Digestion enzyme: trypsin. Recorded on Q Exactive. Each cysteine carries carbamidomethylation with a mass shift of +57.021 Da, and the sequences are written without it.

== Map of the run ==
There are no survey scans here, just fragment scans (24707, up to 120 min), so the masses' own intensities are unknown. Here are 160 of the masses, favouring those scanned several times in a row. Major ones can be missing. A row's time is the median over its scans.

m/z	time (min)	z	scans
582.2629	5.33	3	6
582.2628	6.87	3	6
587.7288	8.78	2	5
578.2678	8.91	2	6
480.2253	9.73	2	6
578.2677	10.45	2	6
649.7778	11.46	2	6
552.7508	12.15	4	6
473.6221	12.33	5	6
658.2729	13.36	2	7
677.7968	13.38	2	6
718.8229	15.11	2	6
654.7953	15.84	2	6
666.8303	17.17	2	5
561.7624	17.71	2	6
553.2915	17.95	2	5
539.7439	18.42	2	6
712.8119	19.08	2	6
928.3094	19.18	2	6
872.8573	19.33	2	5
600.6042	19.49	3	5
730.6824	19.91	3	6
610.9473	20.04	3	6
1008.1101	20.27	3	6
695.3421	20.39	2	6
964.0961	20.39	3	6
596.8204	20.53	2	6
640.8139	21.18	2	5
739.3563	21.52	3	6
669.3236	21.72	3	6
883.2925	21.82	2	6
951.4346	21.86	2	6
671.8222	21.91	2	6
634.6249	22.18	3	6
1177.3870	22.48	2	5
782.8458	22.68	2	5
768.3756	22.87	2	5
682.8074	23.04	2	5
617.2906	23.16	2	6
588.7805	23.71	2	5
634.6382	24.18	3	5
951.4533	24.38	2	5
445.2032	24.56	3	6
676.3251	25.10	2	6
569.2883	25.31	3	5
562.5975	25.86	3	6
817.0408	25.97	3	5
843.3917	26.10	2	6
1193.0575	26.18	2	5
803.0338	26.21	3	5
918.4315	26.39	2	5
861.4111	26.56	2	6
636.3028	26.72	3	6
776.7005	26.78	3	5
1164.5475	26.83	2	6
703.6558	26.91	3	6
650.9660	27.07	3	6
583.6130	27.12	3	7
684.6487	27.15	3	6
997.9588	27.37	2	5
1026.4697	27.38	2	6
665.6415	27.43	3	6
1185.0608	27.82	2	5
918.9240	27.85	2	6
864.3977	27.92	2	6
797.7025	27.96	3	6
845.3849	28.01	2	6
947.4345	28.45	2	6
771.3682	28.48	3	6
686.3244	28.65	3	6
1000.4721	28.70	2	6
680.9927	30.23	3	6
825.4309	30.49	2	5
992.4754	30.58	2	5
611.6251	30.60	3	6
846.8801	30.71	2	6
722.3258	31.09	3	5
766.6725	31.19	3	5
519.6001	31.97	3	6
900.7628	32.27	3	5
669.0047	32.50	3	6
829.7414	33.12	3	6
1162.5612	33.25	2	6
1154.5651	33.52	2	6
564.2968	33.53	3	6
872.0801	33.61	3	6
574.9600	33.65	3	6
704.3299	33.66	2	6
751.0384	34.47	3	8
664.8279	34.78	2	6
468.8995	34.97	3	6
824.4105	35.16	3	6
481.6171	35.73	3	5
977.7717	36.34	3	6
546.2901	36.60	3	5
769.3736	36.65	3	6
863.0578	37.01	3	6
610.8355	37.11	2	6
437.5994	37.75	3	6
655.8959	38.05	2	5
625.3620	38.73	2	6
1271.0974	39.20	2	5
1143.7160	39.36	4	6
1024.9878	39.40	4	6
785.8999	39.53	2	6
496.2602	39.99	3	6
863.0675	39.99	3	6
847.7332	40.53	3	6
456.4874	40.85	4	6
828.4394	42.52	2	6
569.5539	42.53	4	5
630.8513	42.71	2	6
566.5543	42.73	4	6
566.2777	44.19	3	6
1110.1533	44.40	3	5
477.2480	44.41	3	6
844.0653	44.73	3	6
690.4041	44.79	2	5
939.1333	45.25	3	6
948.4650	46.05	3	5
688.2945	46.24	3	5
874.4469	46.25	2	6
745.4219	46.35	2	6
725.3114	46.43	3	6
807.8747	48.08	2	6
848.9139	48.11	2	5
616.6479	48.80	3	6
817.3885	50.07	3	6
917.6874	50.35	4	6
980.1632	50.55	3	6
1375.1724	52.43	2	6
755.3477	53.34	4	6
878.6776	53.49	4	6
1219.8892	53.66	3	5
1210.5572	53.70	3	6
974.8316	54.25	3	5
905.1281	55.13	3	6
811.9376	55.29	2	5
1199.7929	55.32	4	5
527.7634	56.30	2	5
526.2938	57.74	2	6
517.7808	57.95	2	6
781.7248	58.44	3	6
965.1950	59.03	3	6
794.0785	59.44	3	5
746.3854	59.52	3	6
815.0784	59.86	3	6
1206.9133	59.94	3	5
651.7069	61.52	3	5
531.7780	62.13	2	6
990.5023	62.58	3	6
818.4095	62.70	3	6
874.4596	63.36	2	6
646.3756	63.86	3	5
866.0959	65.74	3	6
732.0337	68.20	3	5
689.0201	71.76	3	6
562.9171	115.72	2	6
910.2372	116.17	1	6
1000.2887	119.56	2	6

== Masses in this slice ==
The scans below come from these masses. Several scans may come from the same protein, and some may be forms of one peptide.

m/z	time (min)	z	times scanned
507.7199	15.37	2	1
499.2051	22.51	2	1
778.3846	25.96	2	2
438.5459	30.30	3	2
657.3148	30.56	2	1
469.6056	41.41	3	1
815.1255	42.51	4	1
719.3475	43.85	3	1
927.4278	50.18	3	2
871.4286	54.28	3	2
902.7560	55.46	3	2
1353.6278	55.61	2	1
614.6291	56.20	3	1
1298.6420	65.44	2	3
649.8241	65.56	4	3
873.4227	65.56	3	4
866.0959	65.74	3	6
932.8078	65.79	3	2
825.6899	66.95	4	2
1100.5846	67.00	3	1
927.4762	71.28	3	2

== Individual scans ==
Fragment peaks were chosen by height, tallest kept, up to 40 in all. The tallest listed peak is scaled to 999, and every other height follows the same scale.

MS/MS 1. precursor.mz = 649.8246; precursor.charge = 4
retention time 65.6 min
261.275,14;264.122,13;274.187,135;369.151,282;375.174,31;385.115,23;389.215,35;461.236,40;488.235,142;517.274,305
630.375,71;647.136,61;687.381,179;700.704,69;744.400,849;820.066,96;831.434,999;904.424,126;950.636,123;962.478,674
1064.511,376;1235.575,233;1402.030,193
Sequences that fit:
1. LTCISPYSAAIALGSEMSGGIQDVR [0.90]
What each peak is:
274.19	y2 +VR
389.22	y3 +D
517.27	y4 +Q
687.38	y6 +GI
744.40	y7 +G
831.43	y8 +S
962.48	y9 +M
1235.58	y12 +GSE
375.17	b3 +LTC
1064.51	b10
904.42	b8-H2O

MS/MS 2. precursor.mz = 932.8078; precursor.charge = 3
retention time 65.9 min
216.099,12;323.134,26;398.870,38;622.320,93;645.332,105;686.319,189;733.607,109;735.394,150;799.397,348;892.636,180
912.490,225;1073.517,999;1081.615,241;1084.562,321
Sequences that fit:
1. TASQSAANTQIPAPSSSLATLISM(+15.99)FSAK [0.60]
2. something unlisted [0.40]
What each peak is:
686.32	y6
799.40	y7 +I
912.49	y8 +L
1084.56	y10 +AT
1073.52	b11
622.32	y6-CH4SO
216.10	internal-SQ

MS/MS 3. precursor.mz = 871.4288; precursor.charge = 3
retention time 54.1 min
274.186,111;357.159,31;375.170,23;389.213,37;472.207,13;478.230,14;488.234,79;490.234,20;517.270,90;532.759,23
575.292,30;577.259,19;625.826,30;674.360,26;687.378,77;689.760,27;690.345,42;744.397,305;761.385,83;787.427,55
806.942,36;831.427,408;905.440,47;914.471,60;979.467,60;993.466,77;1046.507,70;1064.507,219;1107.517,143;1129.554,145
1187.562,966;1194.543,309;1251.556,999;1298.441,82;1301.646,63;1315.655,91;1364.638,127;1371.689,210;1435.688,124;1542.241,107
Relative to scan 1, the neutral mass is about 16.00 Da heavier. The peaks in common include scan 1's b3, b10, y2, y3, y4, y6, y7 and y8. Moved by the same mass: scan 1's y12 to 1251.56.
Sequences that fit:
1. LTCISPYSAAIALGSEM(+15.99)SGGIQDVR [0.99]
What each peak is:
274.19	y2 +VR
389.21	y3 +D
517.27	y4 +Q
687.38	y6 +GI
744.40	y7 +G
831.43	y8 +S
1107.52	y10 +EM(+15.99)
1194.54	y11 +S
1251.56	y12 +G
1364.64	y13 +L
1435.69	y14 +A
375.17	b3 +LTC
575.29	b5 +IS
993.47	b9
1064.51	b10 +A
914.47	y9-CH4SO
1187.56	y12-CH4SO
1371.69	y14-CH4SO
357.16	b3-H2O
1046.51	b10-H2O

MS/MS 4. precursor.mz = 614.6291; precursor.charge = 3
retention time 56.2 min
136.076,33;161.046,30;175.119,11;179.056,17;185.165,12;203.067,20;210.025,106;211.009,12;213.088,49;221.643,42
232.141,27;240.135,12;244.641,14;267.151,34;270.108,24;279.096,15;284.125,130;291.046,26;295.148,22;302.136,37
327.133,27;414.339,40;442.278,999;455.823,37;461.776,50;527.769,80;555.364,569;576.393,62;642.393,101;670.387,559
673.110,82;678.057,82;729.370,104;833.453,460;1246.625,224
Sequences that fit:
1. DSVFFSGGPDYDLPLGR [0.99]
What each peak is:
175.12	y1 +R
232.14	y2 +G
442.28	y4 +PL
221.64	y4(2+)
555.36	y5 +L
670.39	y6 +D
833.45	y7 +Y
203.07	b2 +DS
302.14	b3 +V
284.13	b3-H2O
213.09	internal-PD
270.11	internal-GPD
279.10	internal-DY
327.13	internal-GGPD
136.08	imm(Y)

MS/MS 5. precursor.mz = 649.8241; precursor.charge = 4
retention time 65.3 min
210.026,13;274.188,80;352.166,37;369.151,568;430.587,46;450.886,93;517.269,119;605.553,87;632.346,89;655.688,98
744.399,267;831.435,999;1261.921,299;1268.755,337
The same precursor as scan 1 and at about the same time. Shared peaks include that scan's y2, y4, y7 and y8.
Sequences that fit:
1. LTCISPYSAAIALGSEMSGGIQDVR [0.60]
2. something unlisted [0.40]
What each peak is:
274.19	y2 +VR
517.27	y4 +QD
744.40	y7 +GGI
831.44	y8 +S

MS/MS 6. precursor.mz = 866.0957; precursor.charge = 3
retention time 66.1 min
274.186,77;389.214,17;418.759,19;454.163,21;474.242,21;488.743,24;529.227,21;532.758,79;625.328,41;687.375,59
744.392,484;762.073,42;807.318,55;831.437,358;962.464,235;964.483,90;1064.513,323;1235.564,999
The same neutral mass as scan 1, in a different charge state. Shared peaks include scan 1's b10, y2, y3, y6, y7, y8, y9 and y12.
Sequences that fit:
1. LTCISPYSAAIALGSEMSGGIQDVR [0.90]
What each peak is:
274.19	y2 +VR
389.21	y3 +D
687.38	y6 +GIQ
744.39	y7 +G
831.44	y8 +S
962.46	y9 +M
1235.56	y12 +GSE
1064.51	b10

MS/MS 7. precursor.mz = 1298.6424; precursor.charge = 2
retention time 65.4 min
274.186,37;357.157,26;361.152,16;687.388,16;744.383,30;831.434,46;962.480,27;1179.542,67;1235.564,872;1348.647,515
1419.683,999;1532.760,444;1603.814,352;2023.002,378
The same neutral mass as scan 1, at another charge and at about the same time. Recurring here: that scan's y2, y6, y8, y9 and y12.
Sequences that fit:
1. LTCISPYSAAIALGSEMSGGIQDVR [0.90]
What each peak is:
274.19	y2 +VR
687.39	y6
831.43	y8 +SG
962.48	y9 +M
1235.56	y12 +GSE
1348.65	y13 +L
1419.68	y14 +A
1532.76	y15 +I
1603.81	y16 +A
357.16	b3-H2O
361.15	internal-CIS

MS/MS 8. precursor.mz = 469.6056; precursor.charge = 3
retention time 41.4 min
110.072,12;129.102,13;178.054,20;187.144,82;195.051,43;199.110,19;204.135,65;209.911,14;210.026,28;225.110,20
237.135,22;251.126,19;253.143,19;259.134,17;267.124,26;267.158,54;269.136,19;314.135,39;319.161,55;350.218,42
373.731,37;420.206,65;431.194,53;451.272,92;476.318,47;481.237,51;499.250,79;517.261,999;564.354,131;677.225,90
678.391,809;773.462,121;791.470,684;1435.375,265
Sequences that fit:
1. TIVHINLVPTDGK [0.99]
What each peak is:
204.14	y2 +GK
319.16	y3 +D
420.21	y4 +T
517.26	y5 +P
259.13	y5(2+)
451.27	b4
564.35	b5 +I
678.39	b6 +N
791.47	b7 +L
129.10	y1-H2O
499.25	y5-H2O
773.46	b7-H2O
187.14	a2
199.11	internal-PT
237.14	internal-VH
314.14	internal-PTD
350.22	internal-IVH
110.07	imm(H)

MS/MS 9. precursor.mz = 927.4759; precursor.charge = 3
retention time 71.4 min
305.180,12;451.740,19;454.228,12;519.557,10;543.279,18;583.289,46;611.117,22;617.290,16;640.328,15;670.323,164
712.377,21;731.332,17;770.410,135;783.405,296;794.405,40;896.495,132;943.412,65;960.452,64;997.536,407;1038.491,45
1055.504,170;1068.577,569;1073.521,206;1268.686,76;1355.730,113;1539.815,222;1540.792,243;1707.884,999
Sequences that fit:
1. TASQSAANTQIPAPSSSLATLISMFSAK [0.99]
What each peak is:
305.18	y3 +SAK
583.29	y5 +MF
670.32	y6 +S
783.41	y7 +I
896.50	y8 +L
997.54	y9 +T
1068.58	y10 +A
1268.69	y12 +SL
1355.73	y13 +S
1539.82	y15 +PS
770.41	y15(2+)
1707.88	y17 +PA
617.29	b7
731.33	b8 +N
960.45	b10 +TQ
1073.52	b11 +I
943.41	b10-NH3
1055.50	b11-H2O
543.28	internal-PSSSLA

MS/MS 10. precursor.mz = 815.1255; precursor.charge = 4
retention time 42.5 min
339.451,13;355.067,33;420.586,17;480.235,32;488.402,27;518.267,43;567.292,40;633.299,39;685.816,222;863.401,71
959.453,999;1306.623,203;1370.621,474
Sequences that fit:
1. WMTAQGNKPSCHDVITGQWTPSAADASANR [0.60]
2. something unlisted [0.40]
What each peak is:
518.27	y5
633.30	y6 +D
959.45	y10
480.24	y10(2+)
863.40	b15(2+)
1370.62	b25(2+)

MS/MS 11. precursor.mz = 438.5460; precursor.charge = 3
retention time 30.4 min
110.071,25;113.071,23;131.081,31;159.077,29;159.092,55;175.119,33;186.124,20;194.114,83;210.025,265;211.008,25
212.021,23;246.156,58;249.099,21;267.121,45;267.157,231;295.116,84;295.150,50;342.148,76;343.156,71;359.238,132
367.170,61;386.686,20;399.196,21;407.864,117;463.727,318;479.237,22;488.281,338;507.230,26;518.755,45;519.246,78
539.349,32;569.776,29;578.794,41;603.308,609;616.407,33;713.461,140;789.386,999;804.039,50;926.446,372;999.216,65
Sequences that fit:
1. GTTQHWDELAR [0.99]
What each peak is:
175.12	y1 +R
246.16	y2 +A
359.24	y3 +L
488.28	y4 +E
603.31	y5 +D
789.39	y6 +W
926.45	y7 +H
463.73	y7(2+)
159.08	b2 +GT
386.69	y6-NH3(2+)
518.76	y8-H2O(2+)
519.25	y8-NH3(2+)
507.23	b5-H2O
131.08	a2
367.17	internal-TQH
110.07	imm(H)
159.09	imm(W)

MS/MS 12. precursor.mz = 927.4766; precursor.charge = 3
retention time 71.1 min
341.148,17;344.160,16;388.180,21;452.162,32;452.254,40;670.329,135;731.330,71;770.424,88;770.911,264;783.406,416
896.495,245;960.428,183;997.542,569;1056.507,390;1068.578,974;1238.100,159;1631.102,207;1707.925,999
Same precursor as scan 9 and at about the same time. Recurring here: that scan's b8, y6, y7, y8, y9 and y10.
Sequences that fit:
1. TASQSAANTQIPAPSSSLATLISMFSAK [0.90]
What each peak is:
452.25	y4
670.33	y6 +SM
783.41	y7 +I
896.50	y8 +L
997.54	y9 +T
1068.58	y10 +A
1707.93	y17
388.18	b4
731.33	b8
960.43	b10 +TQ
1056.51	b11-NH3
344.16	internal-NTQ

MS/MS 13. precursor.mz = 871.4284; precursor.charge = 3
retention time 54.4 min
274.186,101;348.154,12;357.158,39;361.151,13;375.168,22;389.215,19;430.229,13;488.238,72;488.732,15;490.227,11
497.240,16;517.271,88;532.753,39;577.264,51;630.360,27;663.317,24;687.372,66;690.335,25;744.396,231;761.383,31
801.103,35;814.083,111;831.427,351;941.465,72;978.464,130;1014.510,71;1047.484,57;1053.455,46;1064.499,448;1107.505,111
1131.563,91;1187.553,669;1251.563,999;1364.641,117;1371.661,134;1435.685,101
Same precursor as scan 3 and at about the same time. Shared peaks include that scan's y4, y6, y7, y8, y10, y12, y13 and y14.
Sequences that fit:
1. LTCISPYSAAIALGSEM(+15.99)SGGIQDVR [0.99]
What each peak is:
274.19	y2 +VR
389.22	y3 +D
517.27	y4 +Q
630.36	y5 +I
687.37	y6 +G
744.40	y7 +G
831.43	y8 +S
978.46	y9 +M(+15.99)
1107.51	y10 +E
1251.56	y12 +GS
1364.64	y13 +L
1435.69	y14 +A
375.17	b3 +LTC
1064.50	b10
1187.55	y12-CH4SO
357.16	b3-H2O
348.15	internal-SPY
361.15	internal-CIS
490.23	internal-PYSAA

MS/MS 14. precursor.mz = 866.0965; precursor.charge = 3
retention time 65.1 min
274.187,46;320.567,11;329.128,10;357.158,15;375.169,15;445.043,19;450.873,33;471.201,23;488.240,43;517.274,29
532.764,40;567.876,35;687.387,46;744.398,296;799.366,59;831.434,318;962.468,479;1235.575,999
The same neutral mass as scan 1, at another charge and at about the same time. The peaks in common include scan 1's b3, y2, y4, y6, y7, y8, y9 and y12.
Sequences that fit:
1. LTCISPYSAAIALGSEMSGGIQDVR [0.90]
What each peak is:
274.19	y2 +VR
517.27	y4 +QD
687.39	y6 +GI
744.40	y7 +G
831.43	y8 +S
962.47	y9 +M
1235.58	y12 +GSE
375.17	b3 +LTC
357.16	b3-H2O

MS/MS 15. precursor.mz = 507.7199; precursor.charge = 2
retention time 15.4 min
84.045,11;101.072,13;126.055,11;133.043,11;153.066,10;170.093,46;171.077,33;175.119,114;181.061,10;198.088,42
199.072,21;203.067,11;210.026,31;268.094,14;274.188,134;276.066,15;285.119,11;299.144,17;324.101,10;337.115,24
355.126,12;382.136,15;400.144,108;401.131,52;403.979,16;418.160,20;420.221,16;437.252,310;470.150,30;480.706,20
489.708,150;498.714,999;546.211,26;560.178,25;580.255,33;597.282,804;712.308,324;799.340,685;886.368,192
Sequences that fit:
1. QSSDCYVR [0.99]
What each peak is:
175.12	y1 +R
274.19	y2 +V
437.25	y3 +Y
597.28	y4 +C
299.14	y4(2+)
712.31	y5 +D
799.34	y6 +S
886.37	y7 +S
418.16	b4
420.22	y3-NH3
580.26	y4-NH3
198.09	b2-H2O
199.07	b2-NH3
285.12	b3-H2O
400.14	b4-H2O
401.13	b4-NH3
560.18	b5-H2O
101.07	a1
498.71	precursor-H2O(2+)
203.07	internal-SD
276.07	internal-DC
324.10	internal-CY
84.05	imm(Q-NH3)
133.04	imm(C(cam))

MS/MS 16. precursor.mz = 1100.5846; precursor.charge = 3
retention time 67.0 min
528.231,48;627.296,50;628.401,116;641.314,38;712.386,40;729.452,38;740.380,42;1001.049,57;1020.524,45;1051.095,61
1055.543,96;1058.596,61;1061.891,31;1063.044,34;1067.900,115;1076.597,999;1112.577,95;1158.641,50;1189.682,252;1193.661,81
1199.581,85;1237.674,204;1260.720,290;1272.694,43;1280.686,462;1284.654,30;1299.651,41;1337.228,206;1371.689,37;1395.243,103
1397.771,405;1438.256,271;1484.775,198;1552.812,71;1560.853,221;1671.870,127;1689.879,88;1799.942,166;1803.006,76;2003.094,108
Sequences that fit:
1. VPDLSDLSSADVVSLLQYHAIPSYTPIGTLK [0.90]
What each peak is:
628.40	y6
729.45	y7 +T
1076.60	y10 +PSY
1189.68	y11 +I
1260.72	y12 +A
1397.77	y13 +H
1560.85	y14 +Y
1051.10	y19(2+)
1193.66	y22(2+) +ADV
1280.69	y24(2+) +SS
1337.23	y25(2+) +L
1438.26	y27(2+) +SD
627.30	b6
740.38	b7 +L
1199.58	b12
1020.52	b19(2+)
1112.58	b21(2+) +AI
1058.60	y10-H2O
1671.87	y15-NH3
712.39	a7
528.23	internal-PDLSD
641.31	internal-PDLSDL

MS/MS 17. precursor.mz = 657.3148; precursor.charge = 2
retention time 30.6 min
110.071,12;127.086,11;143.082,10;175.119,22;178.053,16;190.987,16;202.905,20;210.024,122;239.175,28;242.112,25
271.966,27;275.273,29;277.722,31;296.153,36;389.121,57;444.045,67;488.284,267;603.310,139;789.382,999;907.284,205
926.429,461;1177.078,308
The same neutral mass as scan 11, in a different charge state and at about the same time. Shared peaks include scan 11's y1, y4, y5 and y6.
Sequences that fit:
1. GTTQHWDELAR [0.90]
What each peak is:
175.12	y1 +R
488.28	y4 +ELA
603.31	y5 +D
789.38	y6 +W
242.11	b3-H2O
110.07	imm(H)

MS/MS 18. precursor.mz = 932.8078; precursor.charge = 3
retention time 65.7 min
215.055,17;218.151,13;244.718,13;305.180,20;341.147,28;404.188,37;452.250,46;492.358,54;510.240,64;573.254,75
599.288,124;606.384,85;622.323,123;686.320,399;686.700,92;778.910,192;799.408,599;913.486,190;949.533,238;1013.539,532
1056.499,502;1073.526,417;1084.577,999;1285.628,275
Relative to scan 12, the neutral mass is about 15.99 Da heavier. The peaks in common include that scan's y4. Shifted by that mass: that scan's y6 to 686.32, y7 to 799.41, y9 to 1013.54, y10 to 1084.58.
Sequences that fit:
1. TASQSAANTQIPAPSSSLATLISM(+15.99)FSAK [0.90]
What each peak is:
218.15	y2 +AK
305.18	y3 +S
452.25	y4 +F
599.29	y5 +M(+15.99)
686.32	y6 +S
799.41	y7 +I
1013.54	y9 +TL
1084.58	y10 +A
1073.53	b11
622.32	y6-CH4SO
949.53	y9-CH4SO
1056.50	b11-NH3

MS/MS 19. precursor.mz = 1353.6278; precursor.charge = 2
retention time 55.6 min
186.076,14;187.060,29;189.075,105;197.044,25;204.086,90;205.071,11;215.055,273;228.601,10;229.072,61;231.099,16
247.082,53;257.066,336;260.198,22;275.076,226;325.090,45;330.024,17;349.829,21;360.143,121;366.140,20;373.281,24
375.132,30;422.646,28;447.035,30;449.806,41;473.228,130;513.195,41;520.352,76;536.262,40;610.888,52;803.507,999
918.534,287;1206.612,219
Sequences that fit:
1. TEELVTADNGGNGGWGDDDPSVFIIK [0.90]
What each peak is:
260.20	y2 +IK
373.28	y3 +I
520.35	y4 +F
803.51	y7 +PSV
918.53	y8 +D
231.10	b2 +TE
360.14	b3 +E
473.23	b4 +L

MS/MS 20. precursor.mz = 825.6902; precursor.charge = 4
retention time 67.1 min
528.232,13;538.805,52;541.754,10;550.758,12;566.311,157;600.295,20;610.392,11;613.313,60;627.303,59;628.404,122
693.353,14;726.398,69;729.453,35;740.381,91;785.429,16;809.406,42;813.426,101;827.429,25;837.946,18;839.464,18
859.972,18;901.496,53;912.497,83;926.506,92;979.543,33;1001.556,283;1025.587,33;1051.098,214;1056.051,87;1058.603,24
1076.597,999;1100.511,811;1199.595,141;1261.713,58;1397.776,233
The same neutral mass as scan 16, in a different charge state and at about the same time. The peaks in common include that scan's b6, b7, b12, y6, y7, y10, y13 and y19(2+).
Sequences that fit:
1. VPDLSDLSSADVVSLLQYHAIPSYTPIGTLK [0.90]
What each peak is:
628.40	y6
729.45	y7 +T
979.54	y9 +SY
1076.60	y10 +P
538.81	y10(2+)
1397.78	y13 +HAI
901.50	y16(2+) +LQY
1001.56	y18(2+) +SL
1051.10	y19(2+) +V
627.30	b6
740.38	b7 +L
827.43	b8 +S
1100.51	b11 +SAD
1199.60	b12 +V
1056.05	b20(2+)
610.39	y6-H2O
1058.60	y10-H2O
809.41	b8-H2O
528.23	internal-PDLSD

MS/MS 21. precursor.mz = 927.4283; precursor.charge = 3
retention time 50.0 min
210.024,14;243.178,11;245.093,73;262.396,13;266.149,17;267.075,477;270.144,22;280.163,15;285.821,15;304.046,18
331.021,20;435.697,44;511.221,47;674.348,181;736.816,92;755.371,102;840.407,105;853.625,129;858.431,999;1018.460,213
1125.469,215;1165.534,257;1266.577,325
Sequences that fit:
1. TSTFTCAGANNYLITFCPSPNTSQK [0.90]
What each peak is:
674.35	y6
858.43	y8 +PS
1018.46	y9 +C
1165.53	y10 +F
1266.58	y11 +T
1125.47	b11

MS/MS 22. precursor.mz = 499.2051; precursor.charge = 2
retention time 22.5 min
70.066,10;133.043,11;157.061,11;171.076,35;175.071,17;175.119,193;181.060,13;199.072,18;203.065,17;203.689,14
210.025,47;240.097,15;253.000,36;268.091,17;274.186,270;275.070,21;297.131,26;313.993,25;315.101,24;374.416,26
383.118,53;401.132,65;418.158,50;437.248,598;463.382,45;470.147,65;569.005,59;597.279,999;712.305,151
Relative to scan 15, this peptide measures about 17.03 Da lighter. Shared peaks include that scan's y1, y2, y3, y4 and y5. Moved by the same mass: that scan's b4 to 401.13.
Sequences that fit:
1. (-17.03)-QSSDCYVR [0.99]
What each peak is:
175.12	y1 +R
274.19	y2 +V
437.25	y3 +Y
597.28	y4 +C
712.31	y5 +D
199.07	b2 +(-17.03)-QS
401.13	b4 +SD
181.06	b2-H2O
268.09	b3-H2O
383.12	b4-H2O
171.08	a2
157.06	internal-SS-H2O
175.07	internal-SS
203.07	internal-SD
133.04	imm(C(cam))

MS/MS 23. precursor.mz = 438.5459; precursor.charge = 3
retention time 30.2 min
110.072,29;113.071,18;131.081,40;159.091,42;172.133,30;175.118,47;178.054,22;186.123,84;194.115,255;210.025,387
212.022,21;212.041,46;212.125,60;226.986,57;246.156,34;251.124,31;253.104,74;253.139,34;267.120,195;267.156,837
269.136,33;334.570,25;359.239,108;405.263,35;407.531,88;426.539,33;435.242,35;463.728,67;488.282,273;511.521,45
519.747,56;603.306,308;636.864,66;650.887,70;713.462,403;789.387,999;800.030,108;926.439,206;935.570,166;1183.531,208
Same precursor as scan 11 and at about the same time. The peaks in common include scan 11's y1, y2, y3, y4, y5, y6, y7 and y7(2+).
Sequences that fit:
1. GTTQHWDELAR [0.99]
What each peak is:
175.12	y1 +R
246.16	y2 +A
359.24	y3 +L
488.28	y4 +E
603.31	y5 +D
789.39	y6 +W
926.44	y7 +H
463.73	y7(2+)
131.08	a2
110.07	imm(H)
159.09	imm(W)

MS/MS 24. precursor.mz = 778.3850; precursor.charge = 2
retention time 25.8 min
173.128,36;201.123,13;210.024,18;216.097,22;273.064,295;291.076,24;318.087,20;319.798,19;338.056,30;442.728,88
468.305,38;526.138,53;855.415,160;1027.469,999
Sequences that fit:
1. TVTNLGDGQSTYTAK [0.60]
2. something unlisted [0.40]
What each peak is:
855.42	y8
1027.47	y10 +GD
201.12	b2 +TV
173.13	a2
216.10	internal-TN

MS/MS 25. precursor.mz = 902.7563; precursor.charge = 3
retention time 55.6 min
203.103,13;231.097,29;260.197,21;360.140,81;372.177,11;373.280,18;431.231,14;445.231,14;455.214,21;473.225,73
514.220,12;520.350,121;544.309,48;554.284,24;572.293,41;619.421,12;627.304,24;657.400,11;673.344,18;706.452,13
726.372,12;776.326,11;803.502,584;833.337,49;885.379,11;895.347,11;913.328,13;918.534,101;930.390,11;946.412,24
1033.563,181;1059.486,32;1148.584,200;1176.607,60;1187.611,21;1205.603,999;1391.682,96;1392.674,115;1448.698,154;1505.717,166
The same neutral mass as scan 19, at another charge and at about the same time. Recurring here: that scan's b2, b3, b4, y2, y3, y4, y7 and y8.
Sequences that fit:
1. TEELVTADNGGNGGWGDDDPSVFIIK [0.99]
What each peak is:
260.20	y2 +IK
373.28	y3 +I
520.35	y4 +F
619.42	y5 +V
706.45	y6 +S
803.50	y7 +P
918.53	y8 +D
1033.56	y9 +D
1148.58	y10 +D
1205.60	y11 +G
1391.68	y12 +W
1448.70	y13 +G
1505.72	y14 +G
231.10	b2 +TE
360.14	b3 +E
473.23	b4 +L
572.29	b5 +V
673.34	b6 +T
1059.49	y21-NH3(2+)
455.21	b4-H2O
554.28	b5-H2O
726.37	b7-H2O
203.10	a2
445.23	a4
372.18	internal-EEL
431.23	internal-PSVF
657.40	internal-PSVFII
1392.67	y12 M+1

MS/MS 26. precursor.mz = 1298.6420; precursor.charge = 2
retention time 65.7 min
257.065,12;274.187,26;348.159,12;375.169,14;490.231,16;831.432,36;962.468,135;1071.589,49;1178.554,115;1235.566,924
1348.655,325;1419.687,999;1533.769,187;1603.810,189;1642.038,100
The same neutral mass as scan 1, at another charge and at about the same time. The peaks in common include scan 1's b3, y2, y8, y9 and y12.
Sequences that fit:
1. LTCISPYSAAIALGSEMSGGIQDVR [0.90]
What each peak is:
274.19	y2 +VR
831.43	y8
962.47	y9 +M
1178.55	y11 +SE
1235.57	y12 +G
1348.66	y13 +L
1419.69	y14 +A
1603.81	y16 +AI
375.17	b3 +LTC
490.23	internal-PYSAA

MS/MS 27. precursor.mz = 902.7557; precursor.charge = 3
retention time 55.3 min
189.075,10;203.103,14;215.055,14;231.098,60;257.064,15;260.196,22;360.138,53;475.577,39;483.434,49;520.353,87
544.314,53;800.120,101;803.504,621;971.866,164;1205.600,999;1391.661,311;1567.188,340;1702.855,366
The same precursor as scan 25 and at about the same time. Recurring here: scan 25's b2, b3, y2, y4, y7, y11 and y12.
Sequences that fit:
1. TEELVTADNGGNGGWGDDDPSVFIIK [0.90]
What each peak is:
260.20	y2 +IK
520.35	y4 +FI
803.50	y7 +PSV
1205.60	y11
1391.66	y12 +W
231.10	b2 +TE
360.14	b3 +E
203.10	a2
544.31	internal-PSVFI

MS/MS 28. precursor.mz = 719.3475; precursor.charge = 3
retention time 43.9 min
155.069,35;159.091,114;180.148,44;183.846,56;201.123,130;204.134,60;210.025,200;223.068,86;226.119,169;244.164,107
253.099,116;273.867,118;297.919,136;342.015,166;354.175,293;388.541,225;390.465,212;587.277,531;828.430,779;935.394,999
Sequences that fit:
1. VTWVSGDETPQQLQYGYGK [0.60]
2. something unlisted [0.40]
What each peak is:
204.13	y2 +GK
587.28	y5 +YGY
828.43	y7 +LQ
201.12	b2 +VT
354.18	internal-PQQ
159.09	imm(W)

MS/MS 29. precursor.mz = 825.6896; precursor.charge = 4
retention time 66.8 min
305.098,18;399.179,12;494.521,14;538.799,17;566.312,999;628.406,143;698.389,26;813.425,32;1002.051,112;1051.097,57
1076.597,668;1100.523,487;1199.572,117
The same precursor as scan 20 and at about the same time. Recurring here: scan 20's b11, b12, y6, y10, y10(2+) and y19(2+).
Sequences that fit:
1. VPDLSDLSSADVVSLLQYHAIPSYTPIGTLK [0.60]
2. something unlisted [0.40]
What each peak is:
628.41	y6
1076.60	y10
538.80	y10(2+)
1051.10	y19(2+)
1100.52	b11
1199.57	b12 +V

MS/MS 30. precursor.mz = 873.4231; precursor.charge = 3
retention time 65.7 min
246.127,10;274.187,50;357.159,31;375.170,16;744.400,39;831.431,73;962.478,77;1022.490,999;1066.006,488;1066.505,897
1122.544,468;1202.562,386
Sequences that fit:
1. LTCISPYSAAIALGSEMSGGIQDVR with a sodium ion in place of a proton (+21.982 Da) (unlocalised) [0.40]
2. something unlisted [0.60]
What each peak is:
274.19	y2 +VR
744.40	y7
831.43	y8 +S
962.48	y9 +M
1022.49	y20(2+)
1066.01	y21(2+) +S
1122.54	y22(2+) +I
1202.56	y23(2+) +C
375.17	b3 +LTC
357.16	b3-H2O
1066.51	y21(2+) M+1

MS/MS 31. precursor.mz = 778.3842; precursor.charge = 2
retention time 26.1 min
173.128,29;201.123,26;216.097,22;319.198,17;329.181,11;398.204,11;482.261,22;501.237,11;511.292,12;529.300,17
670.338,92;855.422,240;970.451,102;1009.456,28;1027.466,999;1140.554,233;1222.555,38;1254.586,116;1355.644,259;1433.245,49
Sequences that fit:
1. TVTNLGDGQSTYTAK [0.99]
What each peak is:
319.20	y3 +TAK
482.26	y4 +Y
670.34	y6 +ST
855.42	y8 +GQ
970.45	y9 +D
1027.47	y10 +G
1140.55	y11 +L
1254.59	y12 +N
1355.64	y13 +T
201.12	b2 +TV
529.30	b5 +TNL
1009.46	y10-H2O
398.20	b4-H2O
511.29	b5-H2O
173.13	a2
216.10	internal-TN
329.18	internal-TNL

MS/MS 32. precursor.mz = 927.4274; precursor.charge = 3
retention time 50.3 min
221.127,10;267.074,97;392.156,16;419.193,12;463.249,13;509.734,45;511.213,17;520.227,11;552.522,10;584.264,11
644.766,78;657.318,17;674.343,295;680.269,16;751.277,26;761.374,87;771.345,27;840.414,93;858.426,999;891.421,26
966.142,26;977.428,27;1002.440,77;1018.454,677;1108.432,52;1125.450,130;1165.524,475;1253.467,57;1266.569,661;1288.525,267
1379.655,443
The same precursor as scan 21 and at about the same time. The peaks in common include scan 21's b11, y6, y8, y9, y10 and y11.
Sequences that fit:
1. TSTFTCAGANNYLITFCPSPNTSQK [0.90]
What each peak is:
463.25	y4
674.34	y6 +PN
761.37	y7 +S
858.43	y8 +P
1018.45	y9 +C
509.73	y9(2+)
1165.52	y10 +F
1266.57	y11 +T
1379.66	y12 +I
1125.45	b11
1288.53	b12 +Y
657.32	y6-NH3
840.41	y8-H2O
419.19	b4-H2O
680.27	b6-H2O
1108.43	b11-NH3
392.16	internal-NNY
584.26	internal-PSPNTS

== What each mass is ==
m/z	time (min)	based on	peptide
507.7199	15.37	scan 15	QSSDCYVR
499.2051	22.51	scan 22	(-17.03)-QSSDCYVR
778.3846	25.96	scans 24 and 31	TVTNLGDGQSTYTAK
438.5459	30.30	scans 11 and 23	GTTQHWDELAR
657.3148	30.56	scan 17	GTTQHWDELAR
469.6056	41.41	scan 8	TIVHINLVPTDGK
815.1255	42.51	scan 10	WMTAQGNKPSCHDVITGQWTPSAADASANR (uncertain)
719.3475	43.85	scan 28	VTWVSGDETPQQLQYGYGK (uncertain)
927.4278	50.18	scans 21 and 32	TSTFTCAGANNYLITFCPSPNTSQK
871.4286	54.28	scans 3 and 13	LTCISPYSAAIALGSEM(+15.99)SGGIQDVR
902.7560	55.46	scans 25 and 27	TEELVTADNGGNGGWGDDDPSVFIIK
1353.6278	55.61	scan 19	TEELVTADNGGNGGWGDDDPSVFIIK
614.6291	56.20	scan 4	DSVFFSGGPDYDLPLGR
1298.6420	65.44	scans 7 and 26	LTCISPYSAAIALGSEMSGGIQDVR
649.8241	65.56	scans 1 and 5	LTCISPYSAAIALGSEMSGGIQDVR
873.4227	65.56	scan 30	LTCISPYSAAIALGSEMSGGIQDVR, carrying a sodium ion in place of a proton (+21.982 Da) at an undetermined site (only a guess)
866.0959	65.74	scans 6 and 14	LTCISPYSAAIALGSEMSGGIQDVR
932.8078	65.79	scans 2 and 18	TASQSAANTQIPAPSSSLATLISM(+15.99)FSAK
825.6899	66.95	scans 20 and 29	VPDLSDLSSADVVSLLQYHAIPSYTPIGTLK
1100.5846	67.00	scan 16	VPDLSDLSSADVVSLLQYHAIPSYTPIGTLK
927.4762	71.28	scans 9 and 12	TASQSAANTQIPAPSSSLATLISMFSAK